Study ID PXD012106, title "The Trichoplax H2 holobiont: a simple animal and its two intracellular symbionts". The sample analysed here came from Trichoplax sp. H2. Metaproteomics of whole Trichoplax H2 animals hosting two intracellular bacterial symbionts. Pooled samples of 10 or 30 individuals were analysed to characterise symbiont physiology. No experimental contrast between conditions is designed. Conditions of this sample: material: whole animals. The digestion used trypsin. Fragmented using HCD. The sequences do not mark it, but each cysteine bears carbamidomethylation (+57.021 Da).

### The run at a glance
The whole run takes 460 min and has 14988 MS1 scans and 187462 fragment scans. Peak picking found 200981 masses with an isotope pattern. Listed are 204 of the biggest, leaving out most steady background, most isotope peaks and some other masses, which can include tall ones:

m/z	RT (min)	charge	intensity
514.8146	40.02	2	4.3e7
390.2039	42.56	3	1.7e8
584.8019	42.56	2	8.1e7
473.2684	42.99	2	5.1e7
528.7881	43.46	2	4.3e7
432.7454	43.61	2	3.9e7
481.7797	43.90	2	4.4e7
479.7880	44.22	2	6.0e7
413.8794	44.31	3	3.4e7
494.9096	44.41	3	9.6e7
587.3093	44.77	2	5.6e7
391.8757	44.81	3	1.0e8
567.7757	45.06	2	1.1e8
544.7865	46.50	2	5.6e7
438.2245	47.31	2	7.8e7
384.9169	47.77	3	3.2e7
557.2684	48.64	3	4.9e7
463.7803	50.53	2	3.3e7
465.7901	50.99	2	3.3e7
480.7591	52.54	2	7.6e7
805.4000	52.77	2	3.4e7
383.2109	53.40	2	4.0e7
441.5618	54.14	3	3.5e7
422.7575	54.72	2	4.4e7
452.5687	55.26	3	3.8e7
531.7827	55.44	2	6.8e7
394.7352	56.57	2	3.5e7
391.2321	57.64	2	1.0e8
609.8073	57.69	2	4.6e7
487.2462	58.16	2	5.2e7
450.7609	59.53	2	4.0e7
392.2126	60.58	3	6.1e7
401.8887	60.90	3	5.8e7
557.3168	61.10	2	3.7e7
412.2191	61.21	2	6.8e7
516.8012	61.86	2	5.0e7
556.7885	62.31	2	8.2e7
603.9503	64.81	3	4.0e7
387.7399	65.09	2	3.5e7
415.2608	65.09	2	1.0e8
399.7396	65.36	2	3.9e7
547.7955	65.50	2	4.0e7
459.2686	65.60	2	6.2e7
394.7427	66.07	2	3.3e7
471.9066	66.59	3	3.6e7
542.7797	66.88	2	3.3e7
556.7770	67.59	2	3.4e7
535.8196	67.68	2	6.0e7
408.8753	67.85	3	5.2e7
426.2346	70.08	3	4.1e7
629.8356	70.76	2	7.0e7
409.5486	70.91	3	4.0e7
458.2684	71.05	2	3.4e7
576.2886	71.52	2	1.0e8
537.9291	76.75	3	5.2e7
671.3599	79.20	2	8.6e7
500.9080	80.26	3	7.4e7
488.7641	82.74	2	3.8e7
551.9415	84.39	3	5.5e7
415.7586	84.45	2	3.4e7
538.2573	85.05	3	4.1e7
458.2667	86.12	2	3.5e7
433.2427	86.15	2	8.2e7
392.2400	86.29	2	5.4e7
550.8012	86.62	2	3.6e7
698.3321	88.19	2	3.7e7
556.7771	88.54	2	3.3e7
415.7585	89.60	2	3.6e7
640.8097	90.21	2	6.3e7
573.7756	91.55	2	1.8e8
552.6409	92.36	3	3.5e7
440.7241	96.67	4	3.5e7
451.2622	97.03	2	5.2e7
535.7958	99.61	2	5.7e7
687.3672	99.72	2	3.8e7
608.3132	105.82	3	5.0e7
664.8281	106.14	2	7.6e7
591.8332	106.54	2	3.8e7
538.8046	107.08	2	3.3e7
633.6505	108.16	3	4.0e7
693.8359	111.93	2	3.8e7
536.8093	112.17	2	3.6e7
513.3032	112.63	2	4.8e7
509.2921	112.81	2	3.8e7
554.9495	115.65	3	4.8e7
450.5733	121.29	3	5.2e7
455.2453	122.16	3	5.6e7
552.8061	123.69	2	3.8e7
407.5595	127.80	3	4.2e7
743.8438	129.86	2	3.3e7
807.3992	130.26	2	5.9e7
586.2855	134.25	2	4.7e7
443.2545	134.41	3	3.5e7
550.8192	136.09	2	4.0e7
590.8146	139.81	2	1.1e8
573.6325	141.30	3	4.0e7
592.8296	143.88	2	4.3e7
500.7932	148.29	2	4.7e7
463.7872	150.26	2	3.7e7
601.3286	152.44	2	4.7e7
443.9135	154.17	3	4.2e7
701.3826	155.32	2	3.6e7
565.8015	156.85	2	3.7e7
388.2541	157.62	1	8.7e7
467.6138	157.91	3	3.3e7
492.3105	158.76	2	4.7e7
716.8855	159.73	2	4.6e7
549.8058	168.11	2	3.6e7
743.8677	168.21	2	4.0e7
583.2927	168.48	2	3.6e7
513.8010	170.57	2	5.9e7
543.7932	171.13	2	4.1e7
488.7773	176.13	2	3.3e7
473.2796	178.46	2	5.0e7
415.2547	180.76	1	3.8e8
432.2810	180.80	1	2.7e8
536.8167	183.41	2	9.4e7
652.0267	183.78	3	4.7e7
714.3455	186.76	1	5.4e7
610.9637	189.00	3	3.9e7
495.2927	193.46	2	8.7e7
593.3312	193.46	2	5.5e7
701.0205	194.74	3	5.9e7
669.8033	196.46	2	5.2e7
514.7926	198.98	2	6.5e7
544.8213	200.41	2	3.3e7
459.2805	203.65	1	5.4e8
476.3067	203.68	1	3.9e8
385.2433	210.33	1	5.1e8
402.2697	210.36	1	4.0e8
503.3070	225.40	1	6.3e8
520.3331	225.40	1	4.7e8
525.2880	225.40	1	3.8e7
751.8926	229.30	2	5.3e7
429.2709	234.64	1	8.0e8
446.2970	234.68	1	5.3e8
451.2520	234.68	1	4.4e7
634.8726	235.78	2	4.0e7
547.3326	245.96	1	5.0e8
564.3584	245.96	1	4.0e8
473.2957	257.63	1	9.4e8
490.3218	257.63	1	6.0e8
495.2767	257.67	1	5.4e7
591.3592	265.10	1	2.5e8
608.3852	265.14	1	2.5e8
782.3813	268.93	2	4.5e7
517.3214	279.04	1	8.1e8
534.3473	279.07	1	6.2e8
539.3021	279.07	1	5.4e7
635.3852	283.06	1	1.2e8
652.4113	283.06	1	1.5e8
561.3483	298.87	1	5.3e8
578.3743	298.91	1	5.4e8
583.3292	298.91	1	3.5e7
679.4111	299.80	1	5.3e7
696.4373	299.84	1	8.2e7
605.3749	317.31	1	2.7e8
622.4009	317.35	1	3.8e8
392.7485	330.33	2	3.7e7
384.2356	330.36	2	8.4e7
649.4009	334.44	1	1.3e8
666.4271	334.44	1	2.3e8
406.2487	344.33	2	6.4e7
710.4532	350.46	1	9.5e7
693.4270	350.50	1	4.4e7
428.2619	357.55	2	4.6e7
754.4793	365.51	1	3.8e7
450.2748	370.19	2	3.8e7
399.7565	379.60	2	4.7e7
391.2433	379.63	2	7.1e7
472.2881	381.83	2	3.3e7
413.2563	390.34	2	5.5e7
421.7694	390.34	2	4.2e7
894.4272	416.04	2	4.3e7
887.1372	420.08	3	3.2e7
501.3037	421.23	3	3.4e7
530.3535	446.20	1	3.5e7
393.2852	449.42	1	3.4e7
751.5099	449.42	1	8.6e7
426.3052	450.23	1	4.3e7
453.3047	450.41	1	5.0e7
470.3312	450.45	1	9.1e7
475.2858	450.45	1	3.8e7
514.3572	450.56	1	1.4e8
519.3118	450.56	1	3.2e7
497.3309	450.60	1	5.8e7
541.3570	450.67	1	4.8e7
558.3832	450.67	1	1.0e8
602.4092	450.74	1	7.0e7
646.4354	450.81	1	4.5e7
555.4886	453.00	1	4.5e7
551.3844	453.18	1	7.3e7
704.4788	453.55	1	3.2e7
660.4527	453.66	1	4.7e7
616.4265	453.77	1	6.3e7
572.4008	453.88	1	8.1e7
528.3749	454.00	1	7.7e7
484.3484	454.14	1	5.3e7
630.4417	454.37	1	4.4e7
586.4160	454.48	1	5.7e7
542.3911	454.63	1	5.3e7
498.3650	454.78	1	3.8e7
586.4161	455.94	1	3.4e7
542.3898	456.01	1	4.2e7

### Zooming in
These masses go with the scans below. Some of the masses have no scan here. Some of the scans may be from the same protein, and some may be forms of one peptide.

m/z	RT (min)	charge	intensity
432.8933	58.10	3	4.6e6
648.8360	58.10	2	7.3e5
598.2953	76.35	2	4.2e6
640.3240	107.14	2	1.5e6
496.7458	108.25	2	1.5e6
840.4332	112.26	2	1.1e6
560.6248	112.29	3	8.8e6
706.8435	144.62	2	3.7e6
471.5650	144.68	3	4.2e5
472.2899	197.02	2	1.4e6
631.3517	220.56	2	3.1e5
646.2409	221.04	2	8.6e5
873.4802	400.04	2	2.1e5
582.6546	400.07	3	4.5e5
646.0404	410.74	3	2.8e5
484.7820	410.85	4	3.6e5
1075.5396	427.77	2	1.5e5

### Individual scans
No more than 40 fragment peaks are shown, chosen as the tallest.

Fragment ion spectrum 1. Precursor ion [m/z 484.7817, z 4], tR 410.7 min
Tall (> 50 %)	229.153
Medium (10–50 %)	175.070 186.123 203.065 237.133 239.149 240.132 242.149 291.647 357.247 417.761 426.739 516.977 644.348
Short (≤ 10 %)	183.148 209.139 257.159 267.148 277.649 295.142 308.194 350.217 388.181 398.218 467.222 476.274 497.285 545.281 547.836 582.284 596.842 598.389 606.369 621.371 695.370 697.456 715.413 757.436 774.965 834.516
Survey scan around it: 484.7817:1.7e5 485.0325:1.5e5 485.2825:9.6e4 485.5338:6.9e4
Interpretation: DSGKPPLFFIHVIQKPL, high, 99%
Fragment annotation: {"a2": 175.070, "int GK": 186.123, "b2": 203.065, "int HV-CO": 209.139, "y2": 229.153, "int HV": 237.133, "int IQ": 242.149, "int QK": 257.159, "int FF-CO": 267.148, "b6++": 291.647, "int FF": 295.142, "int PPL": 308.194, "int IHV": 350.217, "y3": 357.247, "b4": 388.181, "int FIH": 398.218, "y7++": 417.761, "b5-H2O": 467.222, "int FIHV": 497.285, "y13+++": 516.977, "int FFIH": 545.281, "y9++": 547.836, "b6": 582.284, "y5": 598.389, "y10++": 621.371, "b7": 695.370, "y6": 697.456, "int PPLFFI": 715.413, "y13++": 774.965, "y7": 834.516}

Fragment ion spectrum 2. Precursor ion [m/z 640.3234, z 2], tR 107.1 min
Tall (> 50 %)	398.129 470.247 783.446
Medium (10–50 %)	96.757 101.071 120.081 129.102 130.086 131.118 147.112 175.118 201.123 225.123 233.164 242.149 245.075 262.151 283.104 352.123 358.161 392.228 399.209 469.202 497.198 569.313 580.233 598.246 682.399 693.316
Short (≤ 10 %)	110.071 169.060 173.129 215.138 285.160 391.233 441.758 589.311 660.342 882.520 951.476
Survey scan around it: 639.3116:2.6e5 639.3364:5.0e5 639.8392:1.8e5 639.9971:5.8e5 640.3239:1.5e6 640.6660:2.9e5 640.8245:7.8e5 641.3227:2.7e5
Interpretation: [Gln->pyro-Glu]-QGNDVTLVAHSR, high, 99%
Fragment annotation: {"immonium Q": 101.071, "immonium H": 110.071, "b2": 169.060, "int VT-CO": 173.129, "y1": 175.118, "int VT": 201.123, "int TL": 215.138, "y2": 262.151, "b3": 283.104, "y7++": 392.228, "b4": 398.129, "y3": 399.209, "y8++": 441.758, "a5": 469.202, "y4": 470.247, "b5": 497.198, "y5": 569.313, "b6-H2O": 580.233, "b6": 598.246, "y6": 682.399, "b7-H2O": 693.316, "y7": 783.446, "y8": 882.520}

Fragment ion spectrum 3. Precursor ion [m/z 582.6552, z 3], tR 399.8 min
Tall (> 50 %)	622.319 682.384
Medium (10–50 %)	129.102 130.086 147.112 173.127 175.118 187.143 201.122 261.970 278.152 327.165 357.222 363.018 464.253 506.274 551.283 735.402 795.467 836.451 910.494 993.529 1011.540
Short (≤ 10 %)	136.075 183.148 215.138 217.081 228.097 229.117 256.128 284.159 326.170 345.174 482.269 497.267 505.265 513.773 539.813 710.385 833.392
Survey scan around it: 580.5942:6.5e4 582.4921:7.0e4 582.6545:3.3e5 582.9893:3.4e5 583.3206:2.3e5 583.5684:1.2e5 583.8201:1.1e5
Interpretation: SIRPLDIDTIASSVMK, high, 99%
Fragment annotation: {"y1-H2O": 129.102, "y1-NH3": 130.086, "y1": 147.112, "a2": 173.127, "int TI-CO": 187.143, "b2": 201.122, "int TI": 215.138, "int DT": 217.081, "int LD": 229.117, "y2": 278.152, "int PLD": 326.170, "int ASSV": 345.174, "b3": 357.222, "y4": 464.253, "int RPLD": 482.269, "b9-H2O++": 497.267, "b9++": 506.274, "y5": 551.283, "y6": 622.319, "b6": 682.384, "y7": 735.402, "b7": 795.467, "y8": 836.451, "b8": 910.494, "b9-H2O": 993.529, "b9": 1011.540}

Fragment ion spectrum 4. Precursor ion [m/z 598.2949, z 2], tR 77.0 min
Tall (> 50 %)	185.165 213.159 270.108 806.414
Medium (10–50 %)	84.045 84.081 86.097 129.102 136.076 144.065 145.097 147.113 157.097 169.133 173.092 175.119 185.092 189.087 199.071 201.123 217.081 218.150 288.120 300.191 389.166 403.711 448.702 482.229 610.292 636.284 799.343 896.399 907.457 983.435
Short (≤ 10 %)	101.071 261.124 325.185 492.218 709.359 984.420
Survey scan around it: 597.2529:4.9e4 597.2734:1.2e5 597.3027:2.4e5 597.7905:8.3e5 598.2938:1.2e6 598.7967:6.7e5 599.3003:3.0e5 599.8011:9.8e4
Interpretation: VLSPYSSEDAK, high, 99%
Fragment annotation: {"immonium E-H2O": 84.045, "immonium K-NH3": 84.081, "immonium L/I": 86.097, "y1-H2O": 129.102, "immonium Y": 136.076, "y1": 147.113, "int SP-CO": 157.097, "int SP": 185.092, "a2": 185.165, "int SE-CO": 189.087, "int SE-H2O": 199.071, "y2-NH3": 201.123, "b2": 213.159, "int SE": 217.081, "y2": 218.150, "int PY": 261.124, "b3": 300.191, "y8++": 448.702, "y9++": 492.218, "y6": 636.284, "y7": 799.343, "y8": 896.399, "y9": 983.435}

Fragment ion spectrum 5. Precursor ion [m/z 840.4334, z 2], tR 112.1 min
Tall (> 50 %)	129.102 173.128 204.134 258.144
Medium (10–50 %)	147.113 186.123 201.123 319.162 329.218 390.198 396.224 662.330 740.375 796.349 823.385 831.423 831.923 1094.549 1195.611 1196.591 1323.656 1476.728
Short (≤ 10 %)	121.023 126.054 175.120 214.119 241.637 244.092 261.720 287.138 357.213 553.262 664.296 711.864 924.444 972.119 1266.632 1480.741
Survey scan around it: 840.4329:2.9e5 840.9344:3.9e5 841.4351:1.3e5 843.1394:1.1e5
Interpretation: SLGVGATGLKDQYADGK, high, 99%
Fragment annotation: {"y1-H2O": 129.102, "y1": 147.113, "a2": 173.128, "y2-H2O": 186.123, "b2": 201.123, "y2": 204.134, "int GVG": 214.119, "int DQ": 244.092, "b3": 258.144, "y3": 319.162, "a4": 329.218, "b4": 357.213, "y4": 390.198, "b5-H2O": 396.224, "y5": 553.262, "y13++": 662.330, "y6-NH3": 664.296, "y14++": 711.864, "y15++": 740.375, "y7": 796.349, "precursor-H2O++": 831.423, "precursor-NH3++": 831.923, "y8": 924.444, "y10": 1094.549, "y12": 1266.632, "y13": 1323.656, "b15": 1476.728}

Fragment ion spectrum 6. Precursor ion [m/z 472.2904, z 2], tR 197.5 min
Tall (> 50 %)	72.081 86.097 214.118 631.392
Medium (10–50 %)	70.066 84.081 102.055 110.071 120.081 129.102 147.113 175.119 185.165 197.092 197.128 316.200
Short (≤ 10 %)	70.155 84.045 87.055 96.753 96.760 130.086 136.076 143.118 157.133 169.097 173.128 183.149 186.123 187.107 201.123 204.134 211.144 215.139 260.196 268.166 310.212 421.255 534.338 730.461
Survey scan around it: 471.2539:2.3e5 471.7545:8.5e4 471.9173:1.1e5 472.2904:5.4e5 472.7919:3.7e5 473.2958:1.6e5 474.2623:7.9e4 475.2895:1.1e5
Interpretation: VNVPIVFR, fairly high, 85%; another sequence or form, very low, 15%
Fragment annotation: {"immonium P": 70.066, "immonium V": 72.081, "immonium L/I": 86.097, "immonium N": 87.055, "immonium F": 120.081, "y1": 175.119, "int PI-CO": 183.149, "a2": 186.123, "b2-NH3": 197.092, "int VP": 197.128, "int PI": 211.144, "b2": 214.118, "int VPI": 310.212, "y5++": 316.200, "y3": 421.255, "y4": 534.338, "y5": 631.392, "y6": 730.461}

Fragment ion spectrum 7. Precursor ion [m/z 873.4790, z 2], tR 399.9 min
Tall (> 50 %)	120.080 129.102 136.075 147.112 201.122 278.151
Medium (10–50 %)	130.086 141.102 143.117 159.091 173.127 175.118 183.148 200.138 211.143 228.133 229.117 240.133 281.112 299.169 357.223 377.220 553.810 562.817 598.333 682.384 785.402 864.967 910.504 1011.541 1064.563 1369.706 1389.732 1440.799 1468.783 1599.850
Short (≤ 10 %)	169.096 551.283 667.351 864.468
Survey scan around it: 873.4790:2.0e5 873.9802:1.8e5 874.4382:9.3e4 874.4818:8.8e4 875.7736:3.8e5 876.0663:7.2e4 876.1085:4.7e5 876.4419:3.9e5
The same neutral mass as scan 3, in a different charge state and at about the same time. Recurring here: that scan's b2, b3, b6, b8, b9, y1, y2 and y5.
Interpretation: SIRPLDIDTIASSVMK, high, 99%
Fragment annotation: {"y1-H2O": 129.102, "y1-NH3": 130.086, "y1": 147.112, "a2": 173.127, "int PL-CO": 183.148, "b2": 201.122, "int PL": 211.143, "int LD": 229.117, "y2": 278.151, "b3": 357.223, "y3": 377.220, "y5": 551.283, "b10-H2O++": 553.810, "b10++": 562.817, "b11++": 598.333, "b6": 682.384, "precursor-H2O++": 864.468, "precursor-NH3++": 864.967, "b8": 910.504, "b9": 1011.541, "y10": 1064.563, "y13": 1389.732, "a14": 1440.799, "b14": 1468.783, "b15": 1599.850}

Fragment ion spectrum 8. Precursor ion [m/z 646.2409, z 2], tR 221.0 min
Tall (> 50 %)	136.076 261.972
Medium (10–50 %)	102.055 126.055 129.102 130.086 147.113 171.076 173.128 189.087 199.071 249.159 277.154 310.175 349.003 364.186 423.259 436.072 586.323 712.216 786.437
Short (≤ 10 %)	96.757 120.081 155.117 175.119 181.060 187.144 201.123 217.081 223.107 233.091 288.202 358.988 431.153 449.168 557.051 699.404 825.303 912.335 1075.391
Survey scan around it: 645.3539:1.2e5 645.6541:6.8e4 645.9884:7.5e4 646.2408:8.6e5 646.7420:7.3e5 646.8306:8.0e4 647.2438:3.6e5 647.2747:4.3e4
Interpretation: not identified

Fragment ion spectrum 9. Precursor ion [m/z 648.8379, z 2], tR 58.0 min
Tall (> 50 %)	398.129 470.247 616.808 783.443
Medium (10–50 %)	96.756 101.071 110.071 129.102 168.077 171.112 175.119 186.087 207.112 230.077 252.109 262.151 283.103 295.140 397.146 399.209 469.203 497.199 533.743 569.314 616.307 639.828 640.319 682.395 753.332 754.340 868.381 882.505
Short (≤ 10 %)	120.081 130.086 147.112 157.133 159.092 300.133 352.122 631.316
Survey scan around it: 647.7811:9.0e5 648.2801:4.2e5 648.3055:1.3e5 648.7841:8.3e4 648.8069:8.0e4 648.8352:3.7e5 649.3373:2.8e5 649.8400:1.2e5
Relative to scan 2, this peptide measures about 17.03 Da heavier. Shared peaks include that scan's y1, y2, y3, y4, y5, y6, y7 and y8. Moved by the same mass: scan 2's b2 to 186.087, b3 to 300.133.
Interpretation: QGNDVTLVAHSR, high, 99%
Fragment annotation: {"a1": 101.071, "immonium H": 110.071, "b2-H2O": 168.077, "int VA": 171.112, "y1": 175.119, "b2": 186.087, "int ND": 230.077, "y2": 262.151, "b3-NH3": 283.103, "b3": 300.133, "b4-H2O": 397.146, "b4-NH3": 398.129, "y3": 399.209, "y4": 470.247, "b5-NH3": 497.199, "y5": 569.314, "precursor-H2O++": 639.828, "precursor-NH3++": 640.319, "y6": 682.395, "y7": 783.443, "y8": 882.505}

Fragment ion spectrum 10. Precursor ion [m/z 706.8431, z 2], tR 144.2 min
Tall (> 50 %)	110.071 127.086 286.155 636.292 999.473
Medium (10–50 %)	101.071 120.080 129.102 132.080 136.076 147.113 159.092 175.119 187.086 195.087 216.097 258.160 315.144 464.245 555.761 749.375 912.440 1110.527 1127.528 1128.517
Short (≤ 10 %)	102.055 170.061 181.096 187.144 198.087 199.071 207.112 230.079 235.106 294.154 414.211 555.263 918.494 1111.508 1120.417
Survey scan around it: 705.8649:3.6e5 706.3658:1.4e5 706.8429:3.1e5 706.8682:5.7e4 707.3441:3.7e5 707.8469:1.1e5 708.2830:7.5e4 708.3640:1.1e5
Interpretation: VWQSYIGDTSTR, high, 99%
Fragment annotation: {"immonium Q": 101.071, "immonium Y": 136.076, "immonium W": 159.092, "y1": 175.119, "int QS-H2O": 198.087, "int QS": 216.097, "a2": 258.160, "b2": 286.155, "int WQ": 315.144, "b3": 414.211, "y4": 464.245, "y10-H2O++": 555.263, "y10-NH3++": 555.761, "y6": 636.292, "y7": 749.375, "y8": 912.440, "y9": 999.473, "y10": 1127.528}

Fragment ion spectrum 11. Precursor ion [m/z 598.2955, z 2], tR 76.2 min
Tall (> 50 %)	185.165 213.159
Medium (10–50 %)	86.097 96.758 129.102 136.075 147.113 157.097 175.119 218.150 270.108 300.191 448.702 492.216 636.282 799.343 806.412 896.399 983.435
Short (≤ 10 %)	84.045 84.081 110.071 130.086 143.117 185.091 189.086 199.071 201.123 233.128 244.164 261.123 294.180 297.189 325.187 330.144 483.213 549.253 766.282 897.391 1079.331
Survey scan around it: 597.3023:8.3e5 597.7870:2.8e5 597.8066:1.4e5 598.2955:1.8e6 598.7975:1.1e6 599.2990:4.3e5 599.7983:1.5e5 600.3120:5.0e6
The same precursor as scan 4. Shared peaks include scan 4's y1, y2, y6, y7, y8, y8++, y9 and y9++.
Interpretation: VLSPYSSEDAK, high, 99%
Fragment annotation: {"immonium E-H2O": 84.045, "immonium K-NH3": 84.081, "immonium L/I": 86.097, "y1-H2O": 129.102, "y1-NH3": 130.086, "immonium Y": 136.075, "y1": 147.113, "int SP-CO": 157.097, "int SP": 185.091, "a2": 185.165, "y2-NH3": 201.123, "b2": 213.159, "y2": 218.150, "int PY-CO": 233.128, "int PY": 261.123, "b3": 300.191, "y8++": 448.702, "y9-H2O++": 483.213, "y9++": 492.216, "y5": 549.253, "y6": 636.282, "y7": 799.343, "y8": 896.399, "y9": 983.435}

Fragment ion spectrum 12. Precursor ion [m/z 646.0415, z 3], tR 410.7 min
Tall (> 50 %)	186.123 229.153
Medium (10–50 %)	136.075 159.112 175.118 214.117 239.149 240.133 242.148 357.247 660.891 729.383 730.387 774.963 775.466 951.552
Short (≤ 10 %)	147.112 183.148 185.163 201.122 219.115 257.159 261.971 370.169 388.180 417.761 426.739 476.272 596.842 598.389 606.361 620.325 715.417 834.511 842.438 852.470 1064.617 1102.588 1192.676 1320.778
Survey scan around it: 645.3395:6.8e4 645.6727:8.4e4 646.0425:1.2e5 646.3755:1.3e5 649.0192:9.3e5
The same neutral mass as scan 1, in a different charge state and at about the same time. Recurring here: scan 1's b4, y2, y3, y5, y7, y7++ and y13++.
Interpretation: DSGKPPLFFIHVIQKPL, fairly high, 90%
Fragment annotation: {"y2": 229.153, "y3": 357.247, "b4-H2O": 370.169, "b4": 388.180, "y7++": 417.761, "y5": 598.389, "b11++": 620.325, "int PPLFFI": 715.417, "y13++": 774.963, "y13++ M+1": 775.466, "y7": 834.511, "b8": 842.438, "b10": 1102.588}

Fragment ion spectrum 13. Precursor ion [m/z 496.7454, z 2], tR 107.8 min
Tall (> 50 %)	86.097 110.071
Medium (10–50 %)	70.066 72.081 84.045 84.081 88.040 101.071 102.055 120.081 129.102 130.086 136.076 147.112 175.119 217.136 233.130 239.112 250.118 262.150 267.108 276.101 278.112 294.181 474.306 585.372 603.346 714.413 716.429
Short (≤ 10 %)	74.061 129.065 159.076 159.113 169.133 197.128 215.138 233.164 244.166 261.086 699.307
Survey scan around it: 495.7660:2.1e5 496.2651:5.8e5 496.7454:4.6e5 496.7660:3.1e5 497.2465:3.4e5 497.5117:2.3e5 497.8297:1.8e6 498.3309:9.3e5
Interpretation: HEIFGDFK, fairly high, 90%
Fragment annotation: {"immonium E-H2O": 84.045, "immonium K-NH3": 84.081, "immonium L/I": 86.097, "immonium D": 88.040, "immonium E": 102.055, "immonium H": 110.071, "immonium F": 120.081, "y1-H2O": 129.102, "y1-NH3": 130.086, "y1": 147.112, "a2": 239.112, "b2": 267.108, "y2": 294.181, "b6": 699.307}

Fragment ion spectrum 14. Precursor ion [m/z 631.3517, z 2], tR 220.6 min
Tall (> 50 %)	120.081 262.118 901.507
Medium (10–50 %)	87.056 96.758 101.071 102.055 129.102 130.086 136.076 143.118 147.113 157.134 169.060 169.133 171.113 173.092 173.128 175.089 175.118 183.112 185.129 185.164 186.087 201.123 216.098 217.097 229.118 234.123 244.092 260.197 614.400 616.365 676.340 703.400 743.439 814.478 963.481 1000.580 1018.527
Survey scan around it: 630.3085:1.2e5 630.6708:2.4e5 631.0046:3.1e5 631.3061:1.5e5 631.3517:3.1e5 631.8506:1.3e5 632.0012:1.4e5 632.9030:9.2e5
Interpretation: FNVSAEVINLR, high, 99%
Fragment annotation: {"immonium N": 87.056, "immonium E": 102.055, "immonium F": 120.081, "y1": 175.118, "a2": 234.123, "b2": 262.118, "y5": 614.400, "y6": 743.439, "y7": 814.478, "y8": 901.507, "y9": 1000.580}

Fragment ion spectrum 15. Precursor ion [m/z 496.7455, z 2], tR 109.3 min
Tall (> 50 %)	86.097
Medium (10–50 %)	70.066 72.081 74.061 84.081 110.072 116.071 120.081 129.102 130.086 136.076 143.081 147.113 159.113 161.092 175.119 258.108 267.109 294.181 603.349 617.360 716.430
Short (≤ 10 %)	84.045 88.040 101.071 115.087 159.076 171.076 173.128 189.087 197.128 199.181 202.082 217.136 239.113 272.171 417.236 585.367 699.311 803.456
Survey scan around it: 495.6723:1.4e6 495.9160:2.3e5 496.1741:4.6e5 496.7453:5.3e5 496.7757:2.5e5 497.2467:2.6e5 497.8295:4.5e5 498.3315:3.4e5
Same precursor as scan 13, but 2 min later. Recurring here: scan 13's b2, b6, y1 and y2.
Interpretation: HEIFGDFK, fairly high, 90%
Fragment annotation: {"immonium E-H2O": 84.045, "immonium K-NH3": 84.081, "immonium L/I": 86.097, "immonium D": 88.040, "immonium H": 110.072, "immonium F": 120.081, "y1-H2O": 129.102, "y1-NH3": 130.086, "y1": 147.113, "a2": 239.113, "b2": 267.109, "y2": 294.181, "b6": 699.311}

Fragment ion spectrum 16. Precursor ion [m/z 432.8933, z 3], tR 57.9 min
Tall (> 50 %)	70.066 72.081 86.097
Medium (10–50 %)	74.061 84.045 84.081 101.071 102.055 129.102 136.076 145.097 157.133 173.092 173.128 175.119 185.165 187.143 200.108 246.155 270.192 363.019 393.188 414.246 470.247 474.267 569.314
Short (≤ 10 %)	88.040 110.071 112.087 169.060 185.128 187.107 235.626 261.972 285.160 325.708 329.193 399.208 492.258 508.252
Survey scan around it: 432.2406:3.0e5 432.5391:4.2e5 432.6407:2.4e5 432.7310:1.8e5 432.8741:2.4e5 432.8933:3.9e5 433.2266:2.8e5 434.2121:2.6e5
Same neutral mass as scan 9, in a different charge state and at about the same time. Recurring here: that scan's y1, y3, y4 and y5.
Interpretation: QGNDVTLVAHSR, fairly high, 90%
Fragment annotation: {"immonium V": 72.081, "immonium T": 74.061, "immonium Q-NH3": 84.045, "immonium L/I": 86.097, "immonium D": 88.040, "a1": 101.071, "immonium H": 110.071, "immonium R-NH3": 112.087, "b2-NH3": 169.060, "y1": 175.119, "y3++": 200.108, "y4++": 235.626, "y5++": 285.160, "y3": 399.208, "y4": 470.247, "y5": 569.314}

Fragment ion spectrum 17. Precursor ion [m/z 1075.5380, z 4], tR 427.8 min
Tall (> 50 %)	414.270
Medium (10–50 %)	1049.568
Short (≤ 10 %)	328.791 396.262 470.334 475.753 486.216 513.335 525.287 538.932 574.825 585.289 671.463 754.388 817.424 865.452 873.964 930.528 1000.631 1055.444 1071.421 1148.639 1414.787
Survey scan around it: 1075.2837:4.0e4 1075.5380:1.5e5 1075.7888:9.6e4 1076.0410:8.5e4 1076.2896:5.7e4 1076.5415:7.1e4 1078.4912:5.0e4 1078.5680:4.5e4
Interpretation: SAIRDPNPVVVLENEILYGSSFEMTEEAMSTDFLVPIGK picked at isotope +1, low, 60%; another sequence or form, low, 40%
Fragment annotation: {"y4": 414.270, "b9++": 475.753, "int LENE": 486.216, "y5": 513.335, "b10++": 525.287, "b11++": 574.825, "b7": 754.388, "b15++": 817.424, "b16-NH3++": 865.452, "b16++": 873.964, "b10": 1049.568, "b11": 1148.639}

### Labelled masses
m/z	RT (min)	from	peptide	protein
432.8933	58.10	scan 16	QGNDVTLVAHSR	Pyruvate dehydrogenase E1 component subunit beta (B3RI95)
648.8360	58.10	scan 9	QGNDVTLVAHSR	Pyruvate dehydrogenase E1 component subunit beta (B3RI95)
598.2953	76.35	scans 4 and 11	VLSPYSSEDAK	Pyruvate dehydrogenase E1 component subunit beta (B3RI95)
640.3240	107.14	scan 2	[Gln->pyro-Glu]-QGNDVTLVAHSR	Pyruvate dehydrogenase E1 component subunit beta (B3RI95)
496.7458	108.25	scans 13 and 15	HEIFGDFK	Glycine N-methyltransferase (B3S6E8)
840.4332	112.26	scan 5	SLGVGATGLKDQYADGK	Glycine N-methyltransferase (B3S6E8)
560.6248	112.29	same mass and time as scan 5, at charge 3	SLGVGATGLKDQYADGK	Glycine N-methyltransferase (B3S6E8)
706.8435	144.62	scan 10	VWQSYIGDTSTR	Glycine N-methyltransferase (B3S6E8)
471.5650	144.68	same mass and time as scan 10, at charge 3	VWQSYIGDTSTR	Glycine N-methyltransferase (B3S6E8)
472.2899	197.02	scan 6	VNVPIVFR	Pyruvate dehydrogenase E1 component subunit beta (B3RI95)
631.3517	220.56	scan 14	FNVSAEVINLR	Pyruvate dehydrogenase E1 component subunit beta (B3RI95)
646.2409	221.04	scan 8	unassigned	-
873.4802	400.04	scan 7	SIRPLDIDTIASSVMK	Pyruvate dehydrogenase E1 component subunit beta (B3RI95)
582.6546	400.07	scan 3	SIRPLDIDTIASSVMK	Pyruvate dehydrogenase E1 component subunit beta (B3RI95)
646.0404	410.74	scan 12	DSGKPPLFFIHVIQKPL	Glycine N-methyltransferase (B3S6E8)
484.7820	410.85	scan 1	DSGKPPLFFIHVIQKPL	Glycine N-methyltransferase (B3S6E8)
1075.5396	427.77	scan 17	SAIRDPNPVVVLENEILYGSSFEMTEEAMSTDFLVPIGK picked at isotope +1 (uncertain)	Pyruvate dehydrogenase E1 component subunit beta (B3RI95), if the peptide is right

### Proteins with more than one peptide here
- Scans 1, 5, 10, 12, 13 and 15: 4 peptides of Glycine N-methyltransferase (TRIADDRAFT_59780, B3S6E8, Trichoplax adhaerens). These scans cover residues 10-26, 30-41, 278-285 and 290-306 of its 306 residues.
- Scans 2, 3, 4, 6, 7, 9, 11, 14 and 16: 5 peptides of Pyruvate dehydrogenase E1 component subunit beta (TRIADDRAFT_37016, B3RI95, Trichoplax adhaerens). These scans cover residues 96-103, 132-142, 191-202 and 218-244 of its 319 residues. Scan 17 may belong here too.